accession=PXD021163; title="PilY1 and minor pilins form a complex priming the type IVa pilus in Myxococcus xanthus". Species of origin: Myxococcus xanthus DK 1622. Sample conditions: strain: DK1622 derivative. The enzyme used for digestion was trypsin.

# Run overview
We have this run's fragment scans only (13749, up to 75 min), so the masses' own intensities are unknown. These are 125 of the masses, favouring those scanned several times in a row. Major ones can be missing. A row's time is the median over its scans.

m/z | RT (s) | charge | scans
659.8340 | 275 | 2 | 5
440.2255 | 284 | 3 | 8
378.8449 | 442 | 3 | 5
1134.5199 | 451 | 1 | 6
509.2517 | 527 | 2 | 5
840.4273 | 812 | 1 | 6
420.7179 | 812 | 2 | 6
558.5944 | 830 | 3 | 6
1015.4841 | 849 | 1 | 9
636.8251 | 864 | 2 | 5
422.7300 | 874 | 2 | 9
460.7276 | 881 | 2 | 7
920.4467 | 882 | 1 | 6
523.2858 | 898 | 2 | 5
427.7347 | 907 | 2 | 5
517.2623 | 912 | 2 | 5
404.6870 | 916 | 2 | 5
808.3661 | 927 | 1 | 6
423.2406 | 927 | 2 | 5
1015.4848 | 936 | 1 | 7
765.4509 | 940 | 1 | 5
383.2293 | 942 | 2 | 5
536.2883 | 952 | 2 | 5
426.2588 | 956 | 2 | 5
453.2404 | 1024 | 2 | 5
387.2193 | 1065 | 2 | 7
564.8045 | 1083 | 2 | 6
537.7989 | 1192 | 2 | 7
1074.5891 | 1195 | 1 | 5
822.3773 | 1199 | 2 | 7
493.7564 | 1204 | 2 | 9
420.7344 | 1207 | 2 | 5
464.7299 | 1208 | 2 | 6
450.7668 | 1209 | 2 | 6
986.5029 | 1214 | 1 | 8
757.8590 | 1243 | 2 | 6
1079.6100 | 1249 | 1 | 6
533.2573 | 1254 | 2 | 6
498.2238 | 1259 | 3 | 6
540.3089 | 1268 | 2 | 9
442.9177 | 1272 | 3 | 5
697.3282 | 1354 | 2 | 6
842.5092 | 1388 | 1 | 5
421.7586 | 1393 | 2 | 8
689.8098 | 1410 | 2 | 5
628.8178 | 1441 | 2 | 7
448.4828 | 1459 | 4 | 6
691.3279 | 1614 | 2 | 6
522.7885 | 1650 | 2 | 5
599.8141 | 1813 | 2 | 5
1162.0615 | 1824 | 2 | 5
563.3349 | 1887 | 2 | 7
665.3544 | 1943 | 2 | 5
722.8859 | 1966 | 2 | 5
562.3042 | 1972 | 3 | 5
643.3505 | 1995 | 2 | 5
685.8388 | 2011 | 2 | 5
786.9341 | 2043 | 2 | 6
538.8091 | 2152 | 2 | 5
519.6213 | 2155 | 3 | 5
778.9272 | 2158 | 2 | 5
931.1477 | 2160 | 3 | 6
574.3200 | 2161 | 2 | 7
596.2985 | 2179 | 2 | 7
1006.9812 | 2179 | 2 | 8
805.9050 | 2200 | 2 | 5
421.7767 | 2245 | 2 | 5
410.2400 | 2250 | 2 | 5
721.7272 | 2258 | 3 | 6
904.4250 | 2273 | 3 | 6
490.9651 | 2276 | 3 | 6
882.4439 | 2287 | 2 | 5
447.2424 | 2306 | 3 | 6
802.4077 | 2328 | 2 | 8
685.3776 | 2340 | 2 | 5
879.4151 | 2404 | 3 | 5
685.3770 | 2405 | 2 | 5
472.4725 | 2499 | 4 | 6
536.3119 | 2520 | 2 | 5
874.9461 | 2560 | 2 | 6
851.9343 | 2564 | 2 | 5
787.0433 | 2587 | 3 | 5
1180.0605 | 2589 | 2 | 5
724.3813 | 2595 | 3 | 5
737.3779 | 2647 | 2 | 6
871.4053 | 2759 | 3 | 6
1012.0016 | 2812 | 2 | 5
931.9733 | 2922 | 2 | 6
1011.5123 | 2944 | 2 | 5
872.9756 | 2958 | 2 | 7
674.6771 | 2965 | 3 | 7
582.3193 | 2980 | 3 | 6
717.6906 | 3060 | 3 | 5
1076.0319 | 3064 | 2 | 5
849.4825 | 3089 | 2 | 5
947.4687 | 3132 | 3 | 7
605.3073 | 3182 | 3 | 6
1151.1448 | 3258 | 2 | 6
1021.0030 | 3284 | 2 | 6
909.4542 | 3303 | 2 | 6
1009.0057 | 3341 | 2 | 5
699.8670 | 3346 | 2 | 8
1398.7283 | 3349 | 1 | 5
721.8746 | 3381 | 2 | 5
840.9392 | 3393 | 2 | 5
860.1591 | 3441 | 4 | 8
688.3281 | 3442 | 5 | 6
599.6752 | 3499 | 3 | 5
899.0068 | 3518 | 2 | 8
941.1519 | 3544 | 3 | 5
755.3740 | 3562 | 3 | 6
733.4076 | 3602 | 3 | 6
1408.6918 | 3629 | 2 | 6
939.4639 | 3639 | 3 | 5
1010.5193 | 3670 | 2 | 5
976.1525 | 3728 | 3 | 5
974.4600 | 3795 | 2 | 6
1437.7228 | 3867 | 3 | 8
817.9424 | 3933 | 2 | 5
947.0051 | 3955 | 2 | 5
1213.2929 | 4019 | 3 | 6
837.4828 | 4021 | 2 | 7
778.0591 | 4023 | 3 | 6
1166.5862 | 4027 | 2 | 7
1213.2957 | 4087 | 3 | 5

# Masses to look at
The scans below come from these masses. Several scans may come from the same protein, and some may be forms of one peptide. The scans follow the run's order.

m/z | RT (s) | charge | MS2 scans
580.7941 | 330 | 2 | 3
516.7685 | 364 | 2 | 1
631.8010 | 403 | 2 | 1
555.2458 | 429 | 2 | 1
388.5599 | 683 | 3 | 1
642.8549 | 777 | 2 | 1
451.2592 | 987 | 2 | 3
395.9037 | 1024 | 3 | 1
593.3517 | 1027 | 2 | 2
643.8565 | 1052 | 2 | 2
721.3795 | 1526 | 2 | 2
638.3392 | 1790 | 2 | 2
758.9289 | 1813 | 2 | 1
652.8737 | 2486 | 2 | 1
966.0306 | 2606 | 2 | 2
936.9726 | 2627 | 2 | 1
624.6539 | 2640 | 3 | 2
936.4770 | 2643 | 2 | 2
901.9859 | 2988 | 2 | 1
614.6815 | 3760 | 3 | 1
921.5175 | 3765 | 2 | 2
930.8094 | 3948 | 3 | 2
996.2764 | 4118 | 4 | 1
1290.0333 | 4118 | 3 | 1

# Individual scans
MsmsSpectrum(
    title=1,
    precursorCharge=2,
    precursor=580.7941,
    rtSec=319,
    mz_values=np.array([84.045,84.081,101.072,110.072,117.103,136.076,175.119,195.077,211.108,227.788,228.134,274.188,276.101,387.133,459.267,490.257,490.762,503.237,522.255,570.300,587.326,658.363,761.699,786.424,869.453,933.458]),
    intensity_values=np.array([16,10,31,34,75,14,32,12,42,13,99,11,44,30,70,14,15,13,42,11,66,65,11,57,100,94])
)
Ion assignments: 84.045 Imm-Q-NH3 | 101.072 Imm-Q | 175.119 y1 | 211.108 b2-NH3 | 228.134 b2 | 274.188 y2 | 276.101 int. QM[Oxidation] | 459.267 y4 | 570.300 y5-NH3 | 587.326 y5 | 658.363 y6 | 786.424 y7 | 869.453 y8-CH4SO | 933.458 y8
Hits:
1. VQM[Oxidation]QAQGQVR (prob. 99%)
Source protein: Outer membrane efflux protein domain protein (MXAN_6487, Q1CYB4)

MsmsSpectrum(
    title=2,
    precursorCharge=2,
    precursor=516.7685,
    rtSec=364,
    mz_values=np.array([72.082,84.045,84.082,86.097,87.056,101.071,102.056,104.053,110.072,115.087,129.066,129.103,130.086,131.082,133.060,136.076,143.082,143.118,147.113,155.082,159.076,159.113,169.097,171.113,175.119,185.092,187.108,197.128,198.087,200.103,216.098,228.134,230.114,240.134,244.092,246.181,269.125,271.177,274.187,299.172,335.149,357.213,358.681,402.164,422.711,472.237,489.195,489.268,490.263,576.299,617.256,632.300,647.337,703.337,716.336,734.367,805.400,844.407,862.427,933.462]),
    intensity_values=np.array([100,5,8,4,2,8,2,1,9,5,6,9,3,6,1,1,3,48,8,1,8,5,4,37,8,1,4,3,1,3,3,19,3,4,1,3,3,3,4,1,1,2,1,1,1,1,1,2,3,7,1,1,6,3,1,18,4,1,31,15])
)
Ion assignments: 72.082 Imm-V | 84.045 Imm-E-H2O | 84.082 Imm-K-NH3 | 87.056 Imm-N | 101.071 int. AG-CO | 102.056 Imm-E | 129.066 int. AG | 129.103 y1-H2O | 130.086 y1-NH3 | 131.082 int. AS-CO | 143.118 a2 | 147.113 y1 | 159.076 int. AS | 171.113 b2 | 198.087 int. GAS-H2O | 200.103 int. AGA | 216.098 int. GAS | 228.134 b3 | 230.114 int. ASA | 244.092 int. NE | 246.181 y2 | 271.177 a4 | 299.172 b4 | 357.213 y3-H2O | 358.681 y7-H2O^2+ | 402.164 int. ASNE | 422.711 y9-H2O^2+ | 472.237 y4-NH3 | 489.268 y4 | 576.299 y5 | 647.337 y6 | 734.367 y7 | 805.400 y8 | 862.427 y9 | 933.462 y10
Hits:
1. VAGASASNEVK (prob. 99%)
Source protein: Uncharacterized protein (MXAN_0816, Q1DE44)

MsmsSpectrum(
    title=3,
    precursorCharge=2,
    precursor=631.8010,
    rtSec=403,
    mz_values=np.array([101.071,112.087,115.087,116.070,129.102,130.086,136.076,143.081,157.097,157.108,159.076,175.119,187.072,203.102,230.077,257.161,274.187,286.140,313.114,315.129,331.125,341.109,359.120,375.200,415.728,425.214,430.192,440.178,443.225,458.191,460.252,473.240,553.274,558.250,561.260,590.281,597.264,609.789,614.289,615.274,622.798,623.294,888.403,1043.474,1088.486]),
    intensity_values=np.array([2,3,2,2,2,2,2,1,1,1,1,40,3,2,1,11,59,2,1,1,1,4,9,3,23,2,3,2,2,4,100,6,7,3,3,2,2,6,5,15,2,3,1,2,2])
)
Ion assignments: 112.087 Imm-R-NH3 | 157.108 y1-H2O | 175.119 y1 | 203.102 b2 | 375.200 y3 | 415.728 y7^2+ | 473.240 y8^2+ | 561.260 y5 | 622.798 parent-H2O^2+ | 623.294 parent-NH3^2+ | 888.403 b8 | 1043.474 y9-NH3 | 1088.486 b10
Hits:
1. TTDDLRGEAER (prob. 99%)
Source protein: Uncharacterized protein (MXAN_6673, Q1CXT3)

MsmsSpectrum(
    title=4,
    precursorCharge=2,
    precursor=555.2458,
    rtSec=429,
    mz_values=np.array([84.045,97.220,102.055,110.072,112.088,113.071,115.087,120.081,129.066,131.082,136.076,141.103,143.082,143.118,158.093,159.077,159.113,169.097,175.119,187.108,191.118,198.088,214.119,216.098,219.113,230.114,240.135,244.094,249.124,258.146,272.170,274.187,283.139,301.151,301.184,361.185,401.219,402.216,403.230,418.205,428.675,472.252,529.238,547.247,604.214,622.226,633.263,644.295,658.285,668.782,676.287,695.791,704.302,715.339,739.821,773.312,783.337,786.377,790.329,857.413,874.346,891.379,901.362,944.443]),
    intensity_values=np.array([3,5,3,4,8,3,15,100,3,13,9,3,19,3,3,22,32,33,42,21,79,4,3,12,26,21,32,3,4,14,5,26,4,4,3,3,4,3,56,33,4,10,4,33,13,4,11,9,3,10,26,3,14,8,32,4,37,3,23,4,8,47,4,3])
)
Ion assignments: 84.045 Imm-E-H2O | 102.055 Imm-E | 112.088 Imm-R-NH3 | 120.081 Imm-F | 158.093 y1-NH3 | 175.119 y1 | 191.118 a2 | 198.088 int. TN-H2O | 216.098 int. TN | 219.113 b2 | 244.094 int. NE | 249.124 int. FT | 361.185 y3 | 418.205 y4 | 529.238 y5-H2O | 547.247 y5 | 658.285 y6-H2O | 676.287 y6 | 773.312 y7-NH3 | 790.329 y7 | 874.346 y8-NH3 | 891.379 y8
Hits:
1. AFTNEEGGER (prob. 99%)
Source protein: Uncharacterized protein (MXAN_6673, Q1CXT3)

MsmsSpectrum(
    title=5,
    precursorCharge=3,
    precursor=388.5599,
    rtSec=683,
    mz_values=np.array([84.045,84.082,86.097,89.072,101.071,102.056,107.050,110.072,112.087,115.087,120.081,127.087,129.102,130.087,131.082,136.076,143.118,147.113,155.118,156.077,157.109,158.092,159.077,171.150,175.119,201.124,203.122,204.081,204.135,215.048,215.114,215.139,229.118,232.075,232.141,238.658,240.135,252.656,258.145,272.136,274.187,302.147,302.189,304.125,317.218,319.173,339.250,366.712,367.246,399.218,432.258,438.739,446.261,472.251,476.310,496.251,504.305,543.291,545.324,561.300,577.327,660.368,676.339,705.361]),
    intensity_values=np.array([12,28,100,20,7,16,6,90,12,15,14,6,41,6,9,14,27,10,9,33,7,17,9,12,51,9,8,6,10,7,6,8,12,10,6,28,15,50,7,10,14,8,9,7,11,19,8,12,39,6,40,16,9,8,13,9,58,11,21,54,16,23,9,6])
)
Ion assignments: 84.045 Imm-E-H2O | 86.097 Imm-L/I | 102.056 Imm-E | 110.072 Imm-H | 112.087 Imm-R-NH3 | 157.109 y1-H2O | 158.092 y1-NH3 | 175.119 y1 | 201.124 int. LS | 215.114 y2-NH3 | 229.118 int. VE | 232.141 y2 | 240.135 int. LSG-H2O | 252.656 b4^2+ | 258.145 int. LSG | 302.147 y3-NH3 | 302.189 b5^2+ | 319.173 y3 | 339.250 a3 | 366.712 b6^2+ | 367.246 b3 | 399.218 y7^2+ | 432.258 y4 | 476.310 a4 | 504.305 b4 | 543.291 y5-H2O | 561.300 y5 | 660.368 y6
Hits:
1. RPIHVELSGR (prob. 99%)
Source protein: Uncharacterized protein (MXAN_0816, Q1DE44)

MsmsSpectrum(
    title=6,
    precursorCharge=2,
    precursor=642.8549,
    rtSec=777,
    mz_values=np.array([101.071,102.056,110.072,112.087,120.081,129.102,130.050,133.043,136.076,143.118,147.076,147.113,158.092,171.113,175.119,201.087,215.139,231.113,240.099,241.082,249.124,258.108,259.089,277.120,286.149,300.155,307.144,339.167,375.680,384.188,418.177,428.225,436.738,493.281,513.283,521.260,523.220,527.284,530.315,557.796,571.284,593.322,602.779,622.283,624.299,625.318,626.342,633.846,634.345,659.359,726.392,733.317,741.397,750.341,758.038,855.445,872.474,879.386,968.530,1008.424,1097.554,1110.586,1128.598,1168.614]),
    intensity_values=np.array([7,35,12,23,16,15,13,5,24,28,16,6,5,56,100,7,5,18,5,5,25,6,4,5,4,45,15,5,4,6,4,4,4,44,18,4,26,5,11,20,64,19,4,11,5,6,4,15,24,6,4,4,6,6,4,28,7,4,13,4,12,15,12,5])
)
Ion assignments: 101.071 Imm-Q | 102.056 Imm-E | 112.087 Imm-R-NH3 | 143.118 a2 | 158.092 y1-NH3 | 171.113 b2 | 175.119 y1 | 201.087 int. AE | 240.099 int. EQ-H2O | 258.108 int. EQ | 300.155 b3 | 428.225 y7-NH3^2+ | 436.738 y7^2+ | 493.281 y8^2+ | 513.283 y4-NH3 | 527.284 b5 | 530.315 y4 | 557.796 y9^2+ | 593.322 y10^2+ | 626.342 b6 | 633.846 parent-H2O^2+ | 634.345 parent-NH3^2+ | 659.359 y5 | 741.397 y6-NH3 | 855.445 y7-NH3 | 872.474 y7 | 968.530 y8-NH3 | 1110.586 b10 | 1168.614 y10-NH3
Hits:
1. VAELNVEQARR (prob. 99%)
Source protein: Outer membrane efflux protein domain protein (MXAN_6487, Q1CYB4)

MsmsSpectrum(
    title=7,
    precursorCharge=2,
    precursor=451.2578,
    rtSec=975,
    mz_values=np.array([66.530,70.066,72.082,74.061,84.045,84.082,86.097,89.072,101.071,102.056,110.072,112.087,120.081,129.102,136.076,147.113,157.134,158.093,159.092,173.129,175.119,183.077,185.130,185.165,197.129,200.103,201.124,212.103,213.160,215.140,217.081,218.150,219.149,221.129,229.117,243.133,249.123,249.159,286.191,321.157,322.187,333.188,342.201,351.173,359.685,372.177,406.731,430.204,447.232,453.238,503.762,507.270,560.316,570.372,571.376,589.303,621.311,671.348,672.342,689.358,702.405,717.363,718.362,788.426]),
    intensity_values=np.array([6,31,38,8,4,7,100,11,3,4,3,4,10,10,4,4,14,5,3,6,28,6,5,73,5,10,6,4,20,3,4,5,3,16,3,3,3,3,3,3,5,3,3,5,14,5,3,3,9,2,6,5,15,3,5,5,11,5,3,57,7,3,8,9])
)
Ion assignments: 72.082 Imm-V | 84.045 Imm-E-H2O | 86.097 Imm-L/I | 102.056 Imm-E | 112.087 Imm-R-NH3 | 158.093 y1-NH3 | 175.119 y1 | 185.165 a2 | 201.124 int. VE-CO | 213.160 b2 | 215.140 int. EL-CO | 229.117 int. VE | 243.133 int. EL | 333.188 y3 | 342.201 b3 | 430.204 y4-NH3 | 447.232 y4 | 560.316 y5 | 671.348 y6-H2O | 689.358 y6 | 788.426 y7
Hits:
1. LVELNSAR (prob. 99%)
Source protein: Outer membrane efflux protein domain protein (MXAN_6487, Q1CYB4)

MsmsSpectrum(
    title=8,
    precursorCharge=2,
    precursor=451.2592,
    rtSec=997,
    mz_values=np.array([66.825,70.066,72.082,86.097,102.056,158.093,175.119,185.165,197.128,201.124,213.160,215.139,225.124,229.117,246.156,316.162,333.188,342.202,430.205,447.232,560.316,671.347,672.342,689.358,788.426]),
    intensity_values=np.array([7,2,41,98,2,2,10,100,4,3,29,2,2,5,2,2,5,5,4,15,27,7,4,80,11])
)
The same precursor as scan 7 and at about the same time. Shared peaks include scan 7's b2, b3, y1, y3, y4, y5, y6 and y7.
Ion assignments: 72.082 Imm-V | 86.097 Imm-L/I | 102.056 Imm-E | 158.093 y1-NH3 | 175.119 y1 | 185.165 a2 | 201.124 int. VE-CO | 213.160 b2 | 229.117 int. VE | 246.156 y2 | 316.162 y3-NH3 | 333.188 y3 | 342.202 b3 | 430.205 y4-NH3 | 447.232 y4 | 560.316 y5 | 671.347 y6-H2O | 689.358 y6 | 788.426 y7
Hits:
1. LVELNSAR (prob. 99%)
Source protein: Outer membrane efflux protein domain protein (MXAN_6487, Q1CYB4)

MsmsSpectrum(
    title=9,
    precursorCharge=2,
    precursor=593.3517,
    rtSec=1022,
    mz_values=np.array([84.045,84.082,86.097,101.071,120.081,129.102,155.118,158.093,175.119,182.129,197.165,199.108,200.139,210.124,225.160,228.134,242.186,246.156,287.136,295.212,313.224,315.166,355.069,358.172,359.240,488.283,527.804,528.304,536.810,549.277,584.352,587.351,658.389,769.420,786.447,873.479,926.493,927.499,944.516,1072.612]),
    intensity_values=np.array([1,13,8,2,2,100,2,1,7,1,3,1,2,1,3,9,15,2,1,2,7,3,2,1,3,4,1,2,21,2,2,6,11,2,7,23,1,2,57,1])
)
Ion assignments: 84.045 Imm-E-H2O | 84.082 Imm-K-NH3 | 86.097 Imm-L/I | 101.071 Imm-Q | 158.093 y1-NH3 | 175.119 y1 | 200.139 int. KA | 225.160 b2-NH3 | 242.186 b2 | 246.156 y2 | 287.136 int. ASQ | 295.212 b3-H2O | 313.224 b3 | 358.172 int. ASQA | 359.240 y3 | 488.283 y4 | 527.804 y10-H2O^2+ | 536.810 y10^2+ | 584.352 parent-H2O^2+ | 587.351 y5 | 658.389 y6 | 769.420 y7-NH3 | 786.447 y7 | 873.479 y8 | 944.516 y9 | 1072.612 y10
Hits:
1. LKASQAVELAR (prob. 99%)
Source protein: Outer membrane efflux protein domain protein (MXAN_6487, Q1CYB4)

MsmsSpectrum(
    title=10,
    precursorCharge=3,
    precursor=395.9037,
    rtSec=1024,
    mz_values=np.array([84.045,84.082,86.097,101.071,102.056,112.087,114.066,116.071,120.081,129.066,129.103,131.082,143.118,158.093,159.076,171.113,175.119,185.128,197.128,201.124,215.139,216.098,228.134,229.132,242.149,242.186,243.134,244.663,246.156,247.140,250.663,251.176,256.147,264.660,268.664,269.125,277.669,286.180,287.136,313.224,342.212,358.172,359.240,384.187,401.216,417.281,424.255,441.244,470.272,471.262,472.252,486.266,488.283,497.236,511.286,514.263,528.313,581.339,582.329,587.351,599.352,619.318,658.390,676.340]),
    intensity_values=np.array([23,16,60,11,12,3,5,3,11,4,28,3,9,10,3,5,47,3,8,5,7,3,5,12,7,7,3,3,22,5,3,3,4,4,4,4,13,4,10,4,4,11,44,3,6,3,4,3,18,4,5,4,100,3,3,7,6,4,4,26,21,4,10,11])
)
Same neutral mass as scan 9, in a different charge state and at about the same time. Recurring here: that scan's b2, b3, y1, y2, y3, y4, y5 and y6.
Ion assignments: 84.045 Imm-E-H2O | 84.082 Imm-K-NH3 | 86.097 Imm-L/I | 101.071 Imm-Q | 102.056 Imm-E | 112.087 Imm-R-NH3 | 131.082 int. AS-CO | 143.118 int. AV-CO | 158.093 y1-NH3 | 159.076 int. AS | 171.113 int. AV | 175.119 y1 | 185.128 int. LA | 215.139 int. EL-CO | 216.098 int. SQ | 229.132 y2-NH3 | 242.186 b2 | 243.134 int. EL | 246.156 y2 | 256.147 b5-NH3^2+ | 264.660 b5^2+ | 269.125 int. ASQ-H2O | 287.136 int. ASQ | 313.224 b3 | 342.212 y3-NH3 | 358.172 int. ASQA | 359.240 y3 | 470.272 y4-H2O | 488.283 y4 | 511.286 b5-NH3 | 528.313 b5 | 581.339 b6-H2O | 582.329 b6-NH3 | 587.351 y5 | 599.352 b6 | 658.390 y6
Hits:
1. LKASQAVELAR (prob. 98%)
Source protein: Outer membrane efflux protein domain protein (MXAN_6487, Q1CYB4)

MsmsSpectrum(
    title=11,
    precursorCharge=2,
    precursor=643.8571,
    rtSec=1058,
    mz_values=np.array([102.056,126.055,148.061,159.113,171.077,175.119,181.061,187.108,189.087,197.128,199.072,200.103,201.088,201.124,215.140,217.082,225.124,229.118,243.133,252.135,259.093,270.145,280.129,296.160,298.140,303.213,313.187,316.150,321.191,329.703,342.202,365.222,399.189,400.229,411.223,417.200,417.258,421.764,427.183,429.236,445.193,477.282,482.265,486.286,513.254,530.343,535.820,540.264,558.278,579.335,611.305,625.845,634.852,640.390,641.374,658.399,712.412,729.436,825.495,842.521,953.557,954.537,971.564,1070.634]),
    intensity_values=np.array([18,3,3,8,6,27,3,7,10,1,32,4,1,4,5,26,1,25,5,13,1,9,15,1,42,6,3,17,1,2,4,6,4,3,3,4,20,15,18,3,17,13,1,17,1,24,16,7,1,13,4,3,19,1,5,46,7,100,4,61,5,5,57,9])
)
Ion assignments: 102.056 a1 | 159.113 int. SV-CO | 175.119 y1 | 187.108 int. SV | 189.087 a2 | 199.072 b2-H2O | 200.103 int. AQ | 201.124 int. VE-CO | 215.140 int. EL-CO | 217.082 b2 | 225.124 int. EL-H2O | 229.118 int. VE | 243.133 int. EL | 298.140 b3-H2O | 303.213 y2 | 313.187 int. LAQ | 316.150 b3 | 321.191 y5-NH3^2+ | 329.703 y5^2+ | 342.202 int. VEL | 365.222 y6^2+ | 400.229 y3-NH3 | 417.200 a4 | 417.258 y3 | 421.764 y7^2+ | 427.183 b4-H2O | 429.236 int. SVEL | 445.193 b4 | 477.282 y8-H2O^2+ | 486.286 y8^2+ | 530.343 y4 | 535.820 y9^2+ | 540.264 b5-H2O | 558.278 b5 | 579.335 y10^2+ | 611.305 b6-H2O | 634.852 parent-H2O^2+ | 641.374 y5-NH3 | 658.399 y5 | 712.412 y6-NH3 | 729.436 y6 | 825.495 y7-NH3 | 842.521 y7 | 953.557 y8-H2O | 954.537 y8-NH3 | 971.564 y8 | 1070.634 y9
Hits:
1. ESVELAQINKR (prob. 99%)
Source protein: Outer membrane efflux protein domain protein (MXAN_6487, Q1CYB4)

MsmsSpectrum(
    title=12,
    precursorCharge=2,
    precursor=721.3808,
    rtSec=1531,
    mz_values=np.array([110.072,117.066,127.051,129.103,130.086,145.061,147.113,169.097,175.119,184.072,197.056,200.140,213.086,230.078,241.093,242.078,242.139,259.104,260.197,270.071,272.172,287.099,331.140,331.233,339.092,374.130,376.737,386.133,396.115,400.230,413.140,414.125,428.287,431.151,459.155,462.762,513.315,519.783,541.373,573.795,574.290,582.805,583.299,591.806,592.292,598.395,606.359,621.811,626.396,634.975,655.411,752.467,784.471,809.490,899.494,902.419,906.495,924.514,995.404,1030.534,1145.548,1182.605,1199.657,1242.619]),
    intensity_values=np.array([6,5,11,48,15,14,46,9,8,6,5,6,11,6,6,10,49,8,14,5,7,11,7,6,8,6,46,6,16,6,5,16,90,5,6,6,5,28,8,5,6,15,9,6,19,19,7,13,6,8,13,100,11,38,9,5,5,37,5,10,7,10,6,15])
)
Ion assignments: 175.119 y1 | 200.140 b2 | 272.172 y2 | 400.230 y3 | 513.315 y4 | 621.811 y11^2+ | 626.396 y5 | 784.471 y7 | 899.494 y8 | 1030.534 y9 | 1242.619 y11
Hits:
1. KAPDMDSALIQPR (prob. 90%)
Source protein: Uncharacterized protein (MXAN_0816, Q1DE44)

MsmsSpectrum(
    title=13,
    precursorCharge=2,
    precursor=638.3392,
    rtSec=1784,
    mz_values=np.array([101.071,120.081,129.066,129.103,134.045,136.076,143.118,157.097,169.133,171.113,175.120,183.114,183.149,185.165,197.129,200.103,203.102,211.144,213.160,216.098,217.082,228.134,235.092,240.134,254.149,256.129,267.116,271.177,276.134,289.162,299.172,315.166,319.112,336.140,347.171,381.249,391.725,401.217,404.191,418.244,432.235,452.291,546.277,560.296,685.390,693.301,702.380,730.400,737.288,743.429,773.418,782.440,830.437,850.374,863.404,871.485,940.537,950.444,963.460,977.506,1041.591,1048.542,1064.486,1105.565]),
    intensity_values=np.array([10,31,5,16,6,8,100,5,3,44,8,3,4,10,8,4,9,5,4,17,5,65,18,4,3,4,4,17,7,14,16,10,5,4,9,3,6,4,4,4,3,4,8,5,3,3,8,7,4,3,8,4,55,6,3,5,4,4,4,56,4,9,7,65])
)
Ion assignments: 101.071 int. GA-CO | 120.081 Imm-F | 129.066 int. GA | 129.103 int. VG-CO | 134.045 y1 | 143.118 a2 | 157.097 int. VG | 171.113 b2 | 183.149 int. PL-CO | 203.102 int. TT | 211.144 int. PL | 217.082 y2-H2O | 228.134 b3 | 235.092 y2 | 271.177 a4 | 276.134 int. GAF | 299.172 b4 | 336.140 y3 | 347.171 int. AFGA | 432.235 int. FGAR | 546.277 y5 | 702.380 y6 | 730.400 b8 | 773.418 y7 | 830.437 y8 | 940.537 b10 | 977.506 y9 | 1041.591 b11 | 1048.542 y10 | 1105.565 y11
Hits:
1. AVGAFGARPLTTD (prob. 99%)
Source protein: Outer membrane efflux protein domain protein (MXAN_6487, Q1CYB4)

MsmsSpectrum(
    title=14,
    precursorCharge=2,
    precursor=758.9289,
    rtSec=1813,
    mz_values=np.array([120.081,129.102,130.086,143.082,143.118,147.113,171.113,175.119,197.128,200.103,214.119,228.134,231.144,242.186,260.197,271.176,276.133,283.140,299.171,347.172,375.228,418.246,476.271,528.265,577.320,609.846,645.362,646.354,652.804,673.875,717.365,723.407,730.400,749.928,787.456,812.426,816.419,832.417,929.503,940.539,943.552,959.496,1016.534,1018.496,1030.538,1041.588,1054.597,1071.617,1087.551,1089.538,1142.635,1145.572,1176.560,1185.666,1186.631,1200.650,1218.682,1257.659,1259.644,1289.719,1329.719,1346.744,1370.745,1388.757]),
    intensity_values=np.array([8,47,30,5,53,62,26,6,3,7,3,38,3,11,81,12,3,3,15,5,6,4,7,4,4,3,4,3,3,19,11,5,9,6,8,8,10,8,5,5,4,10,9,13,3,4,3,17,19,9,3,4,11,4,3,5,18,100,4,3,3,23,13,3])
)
Against scan 13, the neutral mass is about 241.18 Da heavier. The peaks in common include that scan's b2, b3, b4, b8, b10 and b11. Moved by the same mass: that scan's y1 to 375.228 (y3 here), y2 to 476.271 (y4 here), y3 to 577.320 (y5 here), y5 to 787.456 (y7 here), y6 to 943.552 (y8 here).
Ion assignments: 120.081 Imm-F | 129.102 y1-H2O | 130.086 y1-NH3 | 143.118 a2 | 147.113 y1 | 171.113 b2 | 228.134 b3 | 242.186 y2-H2O | 260.197 y2 | 271.176 a4 | 276.133 int. GAF | 299.171 b4 | 347.172 int. AFGA | 375.228 y3 | 476.271 y4 | 528.265 int. PLTTD | 577.320 y5 | 609.846 y11^2+ | 645.362 y12^2+ | 673.875 y13^2+ | 723.407 y14^2+ | 730.400 b8 | 749.928 parent-H2O^2+ | 787.456 y7 | 940.539 b10 | 943.552 y8 | 1041.588 b11 | 1054.597 y10-NH3 | 1071.617 y10 | 1142.635 b12 | 1218.682 y11 | 1257.659 b13 | 1289.719 y12 | 1329.719 y13-NH3 | 1346.744 y13 | 1370.745 b14
Hits:
1. AVGAFGARPLTTDLK (prob. 99%)
Source protein: Outer membrane efflux protein domain protein (MXAN_6487, Q1CYB4)
Probably mixed in: AAAQSAWDAAVTAER (2+, m/z 759.37): 143.082 b2 | 175.119 y1 | 214.119 b3 | 646.354 y6 | 832.417 y8 | 1018.496 y9 | 1089.538 y10 | 1176.560 y11

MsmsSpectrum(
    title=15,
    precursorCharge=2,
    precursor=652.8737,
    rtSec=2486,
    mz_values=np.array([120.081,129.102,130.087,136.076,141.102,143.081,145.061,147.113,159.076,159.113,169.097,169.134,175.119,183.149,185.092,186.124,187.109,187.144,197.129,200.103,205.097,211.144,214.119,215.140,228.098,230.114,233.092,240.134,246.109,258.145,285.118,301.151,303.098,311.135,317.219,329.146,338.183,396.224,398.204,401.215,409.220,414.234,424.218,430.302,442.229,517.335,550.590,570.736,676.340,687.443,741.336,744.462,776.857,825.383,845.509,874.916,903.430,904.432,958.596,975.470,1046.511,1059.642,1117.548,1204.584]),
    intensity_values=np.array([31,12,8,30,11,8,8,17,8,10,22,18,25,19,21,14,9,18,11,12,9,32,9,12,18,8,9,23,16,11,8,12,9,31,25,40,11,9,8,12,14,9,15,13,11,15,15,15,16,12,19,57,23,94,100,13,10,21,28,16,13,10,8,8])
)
Ion assignments: 129.102 y1-H2O | 130.087 y1-NH3 | 145.061 b2 | 147.113 y1 | 228.098 b3-H2O | 240.134 int. GLS-H2O | 246.109 b3 | 258.145 int. GLS | 317.219 y3 | 329.146 b4-H2O | 430.302 y4 | 442.229 b5-H2O | 517.335 y5 | 687.443 y7 | 744.462 y8 | 845.509 y9 | 958.596 y10 | 1059.642 y11
Hits:
1. SGTTLTGGLSLGLK (prob. 99%)
Source protein: Undecaprenyl-diphosphatase (uppP, Q1CY86)

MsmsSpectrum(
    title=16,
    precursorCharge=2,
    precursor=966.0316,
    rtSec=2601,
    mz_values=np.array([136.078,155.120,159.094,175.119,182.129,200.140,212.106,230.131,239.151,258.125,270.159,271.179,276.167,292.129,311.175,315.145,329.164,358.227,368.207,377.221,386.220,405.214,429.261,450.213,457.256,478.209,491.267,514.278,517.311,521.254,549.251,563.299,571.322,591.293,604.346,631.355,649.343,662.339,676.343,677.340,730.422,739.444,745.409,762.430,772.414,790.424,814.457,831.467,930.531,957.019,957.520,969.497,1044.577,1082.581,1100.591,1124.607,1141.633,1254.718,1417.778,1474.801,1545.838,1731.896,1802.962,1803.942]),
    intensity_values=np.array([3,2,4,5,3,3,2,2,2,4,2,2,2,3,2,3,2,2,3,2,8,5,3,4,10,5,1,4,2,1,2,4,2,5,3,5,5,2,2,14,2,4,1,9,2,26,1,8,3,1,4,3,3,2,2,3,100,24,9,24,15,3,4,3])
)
Ion assignments: 136.078 Imm-Y | 159.094 Imm-W | 175.119 y1 | 182.129 b2-H2O | 200.140 b2 | 230.131 int. AW-CO | 258.125 int. AW | 276.167 y2 | 292.129 int. AGY | 315.145 int. WAG | 358.227 a3 | 368.207 b3-H2O | 386.220 b3 | 405.214 int. AGYL | 429.261 a4 | 457.256 b4 | 478.209 int. WAGY | 514.278 b5 | 517.311 y5 | 571.322 y11^2+ | 631.355 y6 | 649.343 a6 | 677.340 b6 | 730.422 y7 | 762.430 a7 | 772.414 b7-H2O | 790.424 b7 | 831.467 y8 | 930.531 y9 | 957.019 parent-H2O^2+ | 957.520 parent-NH3^2+ | 1044.577 y10 | 1082.581 b10-H2O | 1100.591 b10 | 1124.607 y11-NH3 | 1141.633 y11 | 1254.718 y12 | 1417.778 y13 | 1474.801 y14 | 1545.838 y15 | 1802.962 y17
Hits:
1. KAWAGYLPNVTVNGAITR (prob. 99%)
Source protein: Outer membrane efflux protein domain protein (MXAN_6487, Q1CYB4)

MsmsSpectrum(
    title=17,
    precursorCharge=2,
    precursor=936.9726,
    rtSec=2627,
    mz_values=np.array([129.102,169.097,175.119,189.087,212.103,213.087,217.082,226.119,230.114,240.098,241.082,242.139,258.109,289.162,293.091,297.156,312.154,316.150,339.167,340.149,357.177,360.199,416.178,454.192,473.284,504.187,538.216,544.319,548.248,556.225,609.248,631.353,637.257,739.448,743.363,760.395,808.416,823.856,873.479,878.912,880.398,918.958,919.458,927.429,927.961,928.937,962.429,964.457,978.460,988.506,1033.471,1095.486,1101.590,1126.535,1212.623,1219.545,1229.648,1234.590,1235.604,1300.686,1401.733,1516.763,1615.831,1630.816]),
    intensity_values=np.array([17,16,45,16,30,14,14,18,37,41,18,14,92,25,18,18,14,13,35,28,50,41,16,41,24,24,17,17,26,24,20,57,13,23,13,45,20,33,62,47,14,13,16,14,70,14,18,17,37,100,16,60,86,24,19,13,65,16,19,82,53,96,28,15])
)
Ion assignments: 175.119 y1 | 189.087 int. N[Deamidated]T-CO | 217.082 int. N[Deamidated]T | 230.114 a2 | 240.098 b2-H2O | 241.082 b2-NH3 | 258.109 b2 | 289.162 y2 | 316.150 int. VN[Deamidated]T | 339.167 b3-H2O | 340.149 b3-NH3 | 357.177 b3 | 360.199 y3 | 416.178 int. N[Deamidated]TAQ | 454.192 b4-H2O | 473.284 y4 | 544.319 y5 | 556.225 b5-NH3 | 631.353 y6 | 743.363 y7-NH3 | 760.395 y7 | 808.416 y15^2+ | 873.479 y8 | 927.961 parent-H2O^2+ | 988.506 y9 | 1101.590 y10 | 1212.623 y11-NH3 | 1229.648 y11 | 1300.686 y12 | 1401.733 y13 | 1516.763 y14 | 1615.831 y15
Hits:
1. QEVN[Deamidated]TAQLDLESALANR (prob. 99%)
Source protein: Outer membrane efflux protein domain protein (MXAN_6487, Q1CYB4)

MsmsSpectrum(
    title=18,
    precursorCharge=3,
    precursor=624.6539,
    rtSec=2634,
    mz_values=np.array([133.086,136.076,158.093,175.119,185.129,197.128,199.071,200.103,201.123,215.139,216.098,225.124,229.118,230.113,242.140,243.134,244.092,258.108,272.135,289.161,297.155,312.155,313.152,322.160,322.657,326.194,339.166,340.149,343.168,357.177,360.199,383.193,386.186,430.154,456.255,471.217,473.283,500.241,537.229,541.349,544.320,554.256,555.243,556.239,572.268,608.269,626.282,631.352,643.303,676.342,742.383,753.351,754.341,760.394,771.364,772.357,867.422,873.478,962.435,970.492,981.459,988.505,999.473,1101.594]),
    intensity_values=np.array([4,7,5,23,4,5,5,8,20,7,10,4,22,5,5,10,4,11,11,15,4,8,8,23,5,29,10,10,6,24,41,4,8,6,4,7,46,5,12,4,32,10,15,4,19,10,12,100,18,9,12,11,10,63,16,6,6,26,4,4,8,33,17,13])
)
Relative to scan 17, this peptide measures about 0.99 Da lighter. Shared peaks include scan 17's y3, y4, y5, y6, y7, y8, y9 and y10.
Ion assignments: 158.093 y1-NH3 | 175.119 y1 | 185.129 int. AL | 200.103 int. AQ | 201.123 int. EV-CO | 215.139 int. LE-CO | 216.098 int. NT | 225.124 int. LE-H2O | 229.118 int. EV | 230.113 a2 | 243.134 int. LE | 258.108 b2 | 272.135 y2-NH3 | 289.161 y2 | 339.166 b3-H2O | 340.149 b3-NH3 | 357.177 b3 | 360.199 y3 | 456.255 y4-NH3 | 471.217 b4 | 473.283 y4 | 544.320 y5 | 554.256 b5-H2O | 555.243 b5-NH3 | 572.268 b5 | 626.282 b6-NH3 | 631.352 y6 | 643.303 b6 | 742.383 y7-H2O | 753.351 b7-H2O | 754.341 b7-NH3 | 760.394 y7 | 771.364 b7 | 867.422 b8-NH3 | 873.478 y8 | 970.492 y9-H2O | 981.459 b9-H2O | 988.505 y9 | 999.473 b9 | 1101.594 y10
Hits:
1. QEVNTAQLDLESALANR (prob. 99%)
Source protein: Outer membrane efflux protein domain protein (MXAN_6487, Q1CYB4)

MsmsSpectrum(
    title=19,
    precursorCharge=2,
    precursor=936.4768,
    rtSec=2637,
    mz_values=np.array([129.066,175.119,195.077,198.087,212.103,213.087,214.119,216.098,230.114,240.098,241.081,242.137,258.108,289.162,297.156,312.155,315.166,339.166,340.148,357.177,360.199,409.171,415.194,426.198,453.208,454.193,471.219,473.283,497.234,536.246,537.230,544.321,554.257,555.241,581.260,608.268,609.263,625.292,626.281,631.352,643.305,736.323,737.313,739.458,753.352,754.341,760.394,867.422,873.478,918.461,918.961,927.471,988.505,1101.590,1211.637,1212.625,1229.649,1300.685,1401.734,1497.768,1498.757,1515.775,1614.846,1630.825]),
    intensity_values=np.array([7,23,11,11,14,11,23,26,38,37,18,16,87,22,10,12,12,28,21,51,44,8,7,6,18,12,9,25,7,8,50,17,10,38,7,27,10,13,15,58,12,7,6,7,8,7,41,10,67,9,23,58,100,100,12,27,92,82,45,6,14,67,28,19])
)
Same neutral mass as scan 18, at another charge and at about the same time. Shared peaks include that scan's y3, y4, y5, y6, y7, y8, y9 and y10.
Ion assignments: 175.119 y1 | 198.087 int. NT-H2O | 214.119 int. VN | 216.098 int. NT | 230.114 a2 | 240.098 b2-H2O | 241.081 b2-NH3 | 258.108 b2 | 289.162 y2 | 297.156 int. VNT-H2O | 315.166 int. VNT | 339.166 b3-H2O | 340.148 b3-NH3 | 357.177 b3 | 360.199 y3 | 415.194 int. NTAQ | 453.208 b4-H2O | 454.193 b4-NH3 | 471.219 b4 | 473.283 y4 | 544.321 y5 | 554.257 b5-H2O | 555.241 b5-NH3 | 625.292 b6-H2O | 626.281 b6-NH3 | 631.352 y6 | 643.305 b6 | 753.352 b7-H2O | 754.341 b7-NH3 | 760.394 y7 | 867.422 b8-NH3 | 873.478 y8 | 927.471 parent-H2O^2+ | 988.505 y9 | 1101.590 y10 | 1211.637 y11-H2O | 1212.625 y11-NH3 | 1229.649 y11 | 1300.685 y12 | 1401.734 y13 | 1497.768 y14-H2O | 1498.757 y14-NH3 | 1515.775 y14 | 1614.846 y15
Hits:
1. QEVNTAQLDLESALANR (prob. 99%)
Source protein: Outer membrane efflux protein domain protein (MXAN_6487, Q1CYB4)

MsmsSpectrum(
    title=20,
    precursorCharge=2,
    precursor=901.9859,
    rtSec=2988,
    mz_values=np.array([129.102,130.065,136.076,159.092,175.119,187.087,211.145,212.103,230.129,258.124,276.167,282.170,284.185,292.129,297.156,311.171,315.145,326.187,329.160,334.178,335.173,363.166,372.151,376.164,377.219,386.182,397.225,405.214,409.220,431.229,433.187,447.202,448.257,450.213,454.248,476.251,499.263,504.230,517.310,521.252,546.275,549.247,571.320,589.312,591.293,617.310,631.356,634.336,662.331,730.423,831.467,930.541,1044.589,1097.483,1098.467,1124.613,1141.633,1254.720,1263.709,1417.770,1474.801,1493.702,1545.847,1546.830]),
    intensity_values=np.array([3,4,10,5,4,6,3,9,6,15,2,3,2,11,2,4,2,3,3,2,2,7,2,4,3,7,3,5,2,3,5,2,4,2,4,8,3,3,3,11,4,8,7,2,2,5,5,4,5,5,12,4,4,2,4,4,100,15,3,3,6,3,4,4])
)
Relative to scan 16, this peptide measures about 128.09 Da lighter. The peaks in common include that scan's y9, y10, y11, y11^2+, y12, y13, y14 and y15. Moved by the same mass: scan 16's b3 to 258.124 (b2 here), b4 to 329.160 (b3 here), b5 to 386.182 (b4 here), b6 to 549.247 (b5 here), b7 to 662.331 (b6 here).
Ion assignments: 136.076 Imm-Y | 159.092 Imm-W | 175.119 y1 | 211.145 int. LP | 212.103 int. PN | 230.129 a2 | 258.124 b2 | 276.167 y2 | 292.129 int. AGY | 311.171 int. PNV | 315.145 int. WAG | 329.160 b3 | 334.178 int. GYL | 386.182 b4 | 405.214 int. AGYL | 431.229 int. GYLP | 517.310 y5 | 521.252 a5 | 549.247 b5 | 571.320 y11^2+ | 631.356 y6 | 634.336 a6 | 662.331 b6 | 730.423 y7 | 831.467 y8 | 930.541 y9 | 1044.589 y10 | 1124.613 y11-NH3 | 1141.633 y11 | 1254.720 y12 | 1417.770 y13 | 1474.801 y14 | 1545.847 y15
Hits:
1. AWAGYLPNVTVNGAITR (prob. 99%)
Source protein: Outer membrane efflux protein domain protein (MXAN_6487, Q1CYB4)

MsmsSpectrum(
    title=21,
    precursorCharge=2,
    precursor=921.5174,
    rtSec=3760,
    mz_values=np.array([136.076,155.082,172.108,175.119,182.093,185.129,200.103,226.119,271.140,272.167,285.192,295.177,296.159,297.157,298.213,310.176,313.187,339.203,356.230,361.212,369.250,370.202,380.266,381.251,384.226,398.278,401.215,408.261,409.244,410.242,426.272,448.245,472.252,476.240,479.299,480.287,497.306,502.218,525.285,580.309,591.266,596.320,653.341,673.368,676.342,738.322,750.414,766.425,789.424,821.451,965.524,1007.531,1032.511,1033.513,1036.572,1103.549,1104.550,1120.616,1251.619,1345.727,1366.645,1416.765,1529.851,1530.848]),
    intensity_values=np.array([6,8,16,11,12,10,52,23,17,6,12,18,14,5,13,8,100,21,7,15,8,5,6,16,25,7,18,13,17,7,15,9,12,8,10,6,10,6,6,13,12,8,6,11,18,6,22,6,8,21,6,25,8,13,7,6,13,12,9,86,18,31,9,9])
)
Ion assignments: 136.076 Imm-Y | 172.108 a2 | 182.093 b2-H2O | 185.129 int. AL | 200.103 b2 | 226.119 int. PQ | 271.140 int. QAA | 285.192 a3 | 295.177 b3-H2O | 296.159 b3-NH3 | 297.157 int. APQ | 298.213 int. ALI | 310.176 y2 | 313.187 b3 | 339.203 int. PQL | 369.250 int. ALIA | 384.226 int. IQAA | 398.278 a4 | 408.261 b4-H2O | 409.244 b4-NH3 | 410.242 int. IAPQ | 426.272 b4 | 479.299 b5-H2O | 480.287 b5-NH3 | 497.306 b5 | 525.285 int. PQLW | 580.309 y5 | 596.320 int. PQLWA | 653.341 int. PQLWAG | 673.368 y12^2+ | 750.414 y7 | 821.451 y8 | 1007.531 y9 | 1120.616 y10 | 1345.727 y12 | 1416.765 y13 | 1529.851 y14 | 1530.848 y14 isotope
Hits:
1. QALIAPQLWAGIQAAYK (prob. 50%)
2. QAIIAPQLWAGIQAAYK (prob. 50%)
Source protein: Outer membrane efflux protein domain protein (MXAN_6487, Q1CYB4)

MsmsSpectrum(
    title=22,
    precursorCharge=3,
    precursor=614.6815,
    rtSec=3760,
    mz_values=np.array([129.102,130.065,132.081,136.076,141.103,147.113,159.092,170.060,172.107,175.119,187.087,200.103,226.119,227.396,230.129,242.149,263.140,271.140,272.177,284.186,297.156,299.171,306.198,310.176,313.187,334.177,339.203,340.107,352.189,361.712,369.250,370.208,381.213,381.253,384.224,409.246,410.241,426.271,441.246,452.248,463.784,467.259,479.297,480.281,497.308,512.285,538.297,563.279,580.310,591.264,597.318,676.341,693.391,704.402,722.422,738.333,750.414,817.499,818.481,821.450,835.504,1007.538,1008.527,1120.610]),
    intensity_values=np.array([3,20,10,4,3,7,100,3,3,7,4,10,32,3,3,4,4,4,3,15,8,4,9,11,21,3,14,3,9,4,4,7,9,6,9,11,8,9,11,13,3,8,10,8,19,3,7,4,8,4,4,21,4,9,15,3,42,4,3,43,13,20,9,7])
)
Ion assignments: 129.102 y1-H2O | 136.076 Imm-Y | 147.113 y1 | 159.092 Imm-W | 172.107 a2 | 200.103 b2 | 226.119 int. PQ | 242.149 int. QL | 271.140 int. QAA | 297.156 int. APQ | 299.171 int. GIQ | 310.176 y2 | 313.187 b3 | 339.203 int. PQL | 369.250 int. ALIA | 370.208 int. AGIQ | 381.213 y3 | 384.224 int. IQAA | 409.246 b4-NH3 | 410.241 int. IAPQ | 426.271 b4 | 452.248 y4 | 479.297 b5-H2O | 480.281 b5-NH3 | 497.308 b5 | 563.279 y5-NH3 | 580.310 y5 | 693.391 y6 | 704.402 b7-H2O | 722.422 b7 | 750.414 y7 | 817.499 b8-H2O | 818.481 b8-NH3 | 821.450 y8 | 835.504 b8 | 1007.538 y9 | 1120.610 y10
Hits:
1. QALIAPQLWAGIQAAYK (prob. 50%)
2. QAIIAPQLWAGIQAAYK (prob. 50%)
Source protein: Outer membrane efflux protein domain protein (MXAN_6487, Q1CYB4)

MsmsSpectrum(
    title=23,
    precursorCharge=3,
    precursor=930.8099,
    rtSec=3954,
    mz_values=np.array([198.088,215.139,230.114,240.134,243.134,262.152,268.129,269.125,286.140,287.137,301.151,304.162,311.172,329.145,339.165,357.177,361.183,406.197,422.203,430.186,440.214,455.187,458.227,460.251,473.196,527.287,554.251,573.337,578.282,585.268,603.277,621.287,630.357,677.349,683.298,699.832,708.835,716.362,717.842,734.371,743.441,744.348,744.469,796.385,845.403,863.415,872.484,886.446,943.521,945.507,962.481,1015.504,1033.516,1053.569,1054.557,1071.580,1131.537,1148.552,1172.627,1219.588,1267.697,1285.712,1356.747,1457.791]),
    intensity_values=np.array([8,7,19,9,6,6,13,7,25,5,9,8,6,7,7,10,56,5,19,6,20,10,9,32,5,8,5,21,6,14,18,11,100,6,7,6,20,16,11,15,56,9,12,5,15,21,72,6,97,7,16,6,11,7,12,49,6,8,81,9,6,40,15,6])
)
Ion assignments: 215.139 int. LT | 230.114 int. TQ | 243.134 int. LE | 268.129 b3-H2O | 286.140 b3 | 287.137 y2-NH3 | 301.151 int. TQA | 304.162 y2 | 329.145 int. QAE | 339.165 b4-H2O | 357.177 b4 | 361.183 y3 | 406.197 int. YLE | 440.214 b5-H2O | 458.227 b5 | 460.251 y4 | 527.287 y10-H2O^2+ | 573.337 y5 | 603.277 b6-H2O | 621.287 b6 | 630.357 y6 | 716.362 b7-H2O | 734.371 b7 | 743.441 y7 | 845.403 b8-H2O | 863.415 b8 | 872.484 y8 | 943.521 y9 | 962.481 b9 | 1015.504 b10-H2O | 1033.516 b10 | 1053.569 y10-H2O | 1054.557 y10-NH3 | 1071.580 y10 | 1148.552 b11 | 1172.627 y11 | 1219.588 b12 | 1267.697 y12-H2O | 1285.712 y12 | 1356.747 y13 | 1457.791 y14
Hits:
1. EGVATYLEVADANTALTQAEIGLVGER (prob. 99%)
Source protein: Outer membrane efflux protein domain protein (MXAN_6487, Q1CYB4)

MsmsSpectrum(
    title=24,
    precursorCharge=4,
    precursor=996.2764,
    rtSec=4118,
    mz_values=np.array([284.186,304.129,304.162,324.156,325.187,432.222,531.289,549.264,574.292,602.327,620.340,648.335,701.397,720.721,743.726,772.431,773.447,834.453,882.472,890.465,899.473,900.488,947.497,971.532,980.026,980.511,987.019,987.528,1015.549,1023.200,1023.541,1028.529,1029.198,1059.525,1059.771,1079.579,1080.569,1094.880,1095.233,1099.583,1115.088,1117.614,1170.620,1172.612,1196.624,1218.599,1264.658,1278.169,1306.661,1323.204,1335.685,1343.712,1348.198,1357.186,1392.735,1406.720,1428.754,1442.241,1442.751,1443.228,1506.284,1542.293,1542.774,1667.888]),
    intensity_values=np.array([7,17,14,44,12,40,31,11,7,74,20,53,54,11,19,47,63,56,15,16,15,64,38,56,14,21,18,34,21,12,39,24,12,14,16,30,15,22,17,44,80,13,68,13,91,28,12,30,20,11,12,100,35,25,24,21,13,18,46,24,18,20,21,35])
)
Ion assignments: 304.162 y2 | 432.222 y3 | 531.289 y4 | 602.327 y5 | 701.397 y6 | 743.726 b20^3+ | 772.431 y7 | 882.472 y8-H2O | 900.488 y8 | 971.532 y9 | 980.026 b17^2+ | 1015.549 b18^2+ | 1079.579 b19^2+ | 1099.583 y10 | 1115.088 b20^2+ | 1170.620 y11 | 1196.624 b21^2+ | 1278.169 b22^2+ | 1306.661 b23^2+ | 1348.198 b24-H2O^2+ | 1357.186 b24^2+ | 1406.720 b25^2+ | 1442.241 b26^2+ | 1442.751 b26^2+ isotope | 1506.284 b27^2+
Hits:
1. VAELNVEQARREIFFGVAQAYYGTVAQAQAVAVQER (prob. 90%)
Source protein: Outer membrane efflux protein domain protein (MXAN_6487, Q1CYB4)

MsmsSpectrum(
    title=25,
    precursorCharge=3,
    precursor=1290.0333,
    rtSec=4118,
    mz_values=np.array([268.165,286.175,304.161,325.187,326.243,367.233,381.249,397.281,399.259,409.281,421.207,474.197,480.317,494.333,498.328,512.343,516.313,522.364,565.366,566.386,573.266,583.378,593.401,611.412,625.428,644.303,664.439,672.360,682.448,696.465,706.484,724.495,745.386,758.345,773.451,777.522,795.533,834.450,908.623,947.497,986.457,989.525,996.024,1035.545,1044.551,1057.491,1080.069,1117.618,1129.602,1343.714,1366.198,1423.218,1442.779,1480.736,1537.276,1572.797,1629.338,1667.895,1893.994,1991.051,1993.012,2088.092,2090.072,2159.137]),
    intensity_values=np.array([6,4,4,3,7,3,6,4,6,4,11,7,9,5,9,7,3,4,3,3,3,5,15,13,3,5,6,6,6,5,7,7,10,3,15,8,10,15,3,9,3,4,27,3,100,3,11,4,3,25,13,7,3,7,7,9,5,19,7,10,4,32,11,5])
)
Ion assignments: 268.165 int. VAP | 286.175 int. LAT | 304.161 y2 | 325.187 int. PQV | 326.243 b3 | 397.281 b4 | 399.259 int. LATL | 421.207 int. PPPE | 474.197 int. PNFD | 480.317 b5-H2O | 498.328 b5 | 516.313 y4 | 573.266 int. PNFDV | 593.401 b6-H2O | 611.412 b6 | 644.303 int. PNFDVA | 672.360 y12^2+ | 706.484 b7-H2O | 724.495 b7 | 773.451 y7 | 777.522 b8-H2O | 795.533 b8 | 834.450 y15^2+ | 908.623 b9 | 947.497 y17^2+ | 989.525 y9 | 996.024 y18^2+ | 1035.545 y19-H2O^2+ | 1044.551 y19^2+ | 1080.069 y20^2+ | 1117.618 y10 | 1129.602 y21^2+ | 1343.714 y12 | 1366.198 y25^2+ | 1423.218 y26^2+ | 1442.779 y13 | 1480.736 y27^2+ | 1537.276 y28^2+ | 1572.797 y29^2+ | 1629.338 y30^2+ | 1667.895 y15 | 1893.994 y17 | 1991.051 y18 | 2088.092 y19 | 2159.137 y20
Hits:
1. LVLATLLALDNPNFDVAPPPEPQVPEKTDTGVLVER (prob. 99%)
Source protein: Outer membrane efflux protein domain protein (MXAN_6487, Q1CYB4)

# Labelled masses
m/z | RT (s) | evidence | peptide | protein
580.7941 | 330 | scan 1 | VQM[Oxidation]QAQGQVR | Outer membrane efflux protein domain protein (Q1CYB4)
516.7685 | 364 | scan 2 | VAGASASNEVK | Uncharacterized protein (Q1DE44)
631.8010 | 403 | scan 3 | TTDDLRGEAER | Uncharacterized protein (Q1CXT3)
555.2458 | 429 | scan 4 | AFTNEEGGER | Uncharacterized protein (Q1CXT3)
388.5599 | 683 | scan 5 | RPIHVELSGR | Uncharacterized protein (Q1DE44)
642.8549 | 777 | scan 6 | VAELNVEQARR | Outer membrane efflux protein domain protein (Q1CYB4)
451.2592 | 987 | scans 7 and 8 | LVELNSAR | Outer membrane efflux protein domain protein (Q1CYB4)
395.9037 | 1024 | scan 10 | LKASQAVELAR | Outer membrane efflux protein domain protein (Q1CYB4)
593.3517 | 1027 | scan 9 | LKASQAVELAR | Outer membrane efflux protein domain protein (Q1CYB4)
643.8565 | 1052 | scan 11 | ESVELAQINKR | Outer membrane efflux protein domain protein (Q1CYB4)
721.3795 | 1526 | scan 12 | KAPDMDSALIQPR | Uncharacterized protein (Q1DE44)
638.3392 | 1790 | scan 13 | AVGAFGARPLTTD | Outer membrane efflux protein domain protein (Q1CYB4)
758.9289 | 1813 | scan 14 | AVGAFGARPLTTDLK | Outer membrane efflux protein domain protein (Q1CYB4)
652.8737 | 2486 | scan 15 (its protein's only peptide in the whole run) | SGTTLTGGLSLGLK | uppP (rests on one peptide)
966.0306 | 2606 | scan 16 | KAWAGYLPNVTVNGAITR | Outer membrane efflux protein domain protein (Q1CYB4)
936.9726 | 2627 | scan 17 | QEVN[Deamidated]TAQLDLESALANR | Outer membrane efflux protein domain protein (Q1CYB4)
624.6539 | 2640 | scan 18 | QEVNTAQLDLESALANR | Outer membrane efflux protein domain protein (Q1CYB4)
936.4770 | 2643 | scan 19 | QEVNTAQLDLESALANR | Outer membrane efflux protein domain protein (Q1CYB4)
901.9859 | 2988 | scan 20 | AWAGYLPNVTVNGAITR | Outer membrane efflux protein domain protein (Q1CYB4)
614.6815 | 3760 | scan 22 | QALIAPQLWAGIQAAYK (I or L uncertain) | Outer membrane efflux protein domain protein (Q1CYB4)
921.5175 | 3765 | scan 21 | QALIAPQLWAGIQAAYK (I or L uncertain) | Outer membrane efflux protein domain protein (Q1CYB4)
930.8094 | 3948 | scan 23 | EGVATYLEVADANTALTQAEIGLVGER | Outer membrane efflux protein domain protein (Q1CYB4)
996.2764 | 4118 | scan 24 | VAELNVEQARREIFFGVAQAYYGTVAQAQAVAVQER | Outer membrane efflux protein domain protein (Q1CYB4)
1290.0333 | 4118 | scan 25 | LVLATLLALDNPNFDVAPPPEPQVPEKTDTGVLVER | Outer membrane efflux protein domain protein (Q1CYB4)

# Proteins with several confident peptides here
- Scans 1, 6, 7, 8, 9, 10, 11, 13, 14, 16, 17, 18, 19, 20, 21, 22, 23, 24 and 25: 14 peptides of Outer membrane efflux protein domain protein (MXAN_6487, Q1CYB4). These scans cover residues 53-70, 93-119, 123-166, 210-245, 258-268, 342-369, 381-407 and 420-434 of its 467 residues.
- Scans 2, 5 and 12: 3 peptides of Uncharacterized protein (MXAN_0816, Q1DE44). These scans cover residues 41-51, 132-141 and 224-236 of its 796 residues.
- Scans 3 and 4: 2 peptides of Uncharacterized protein (MXAN_6673, Q1CXT3). These scans cover residues 61-71 and 121-130 of its 207 residues.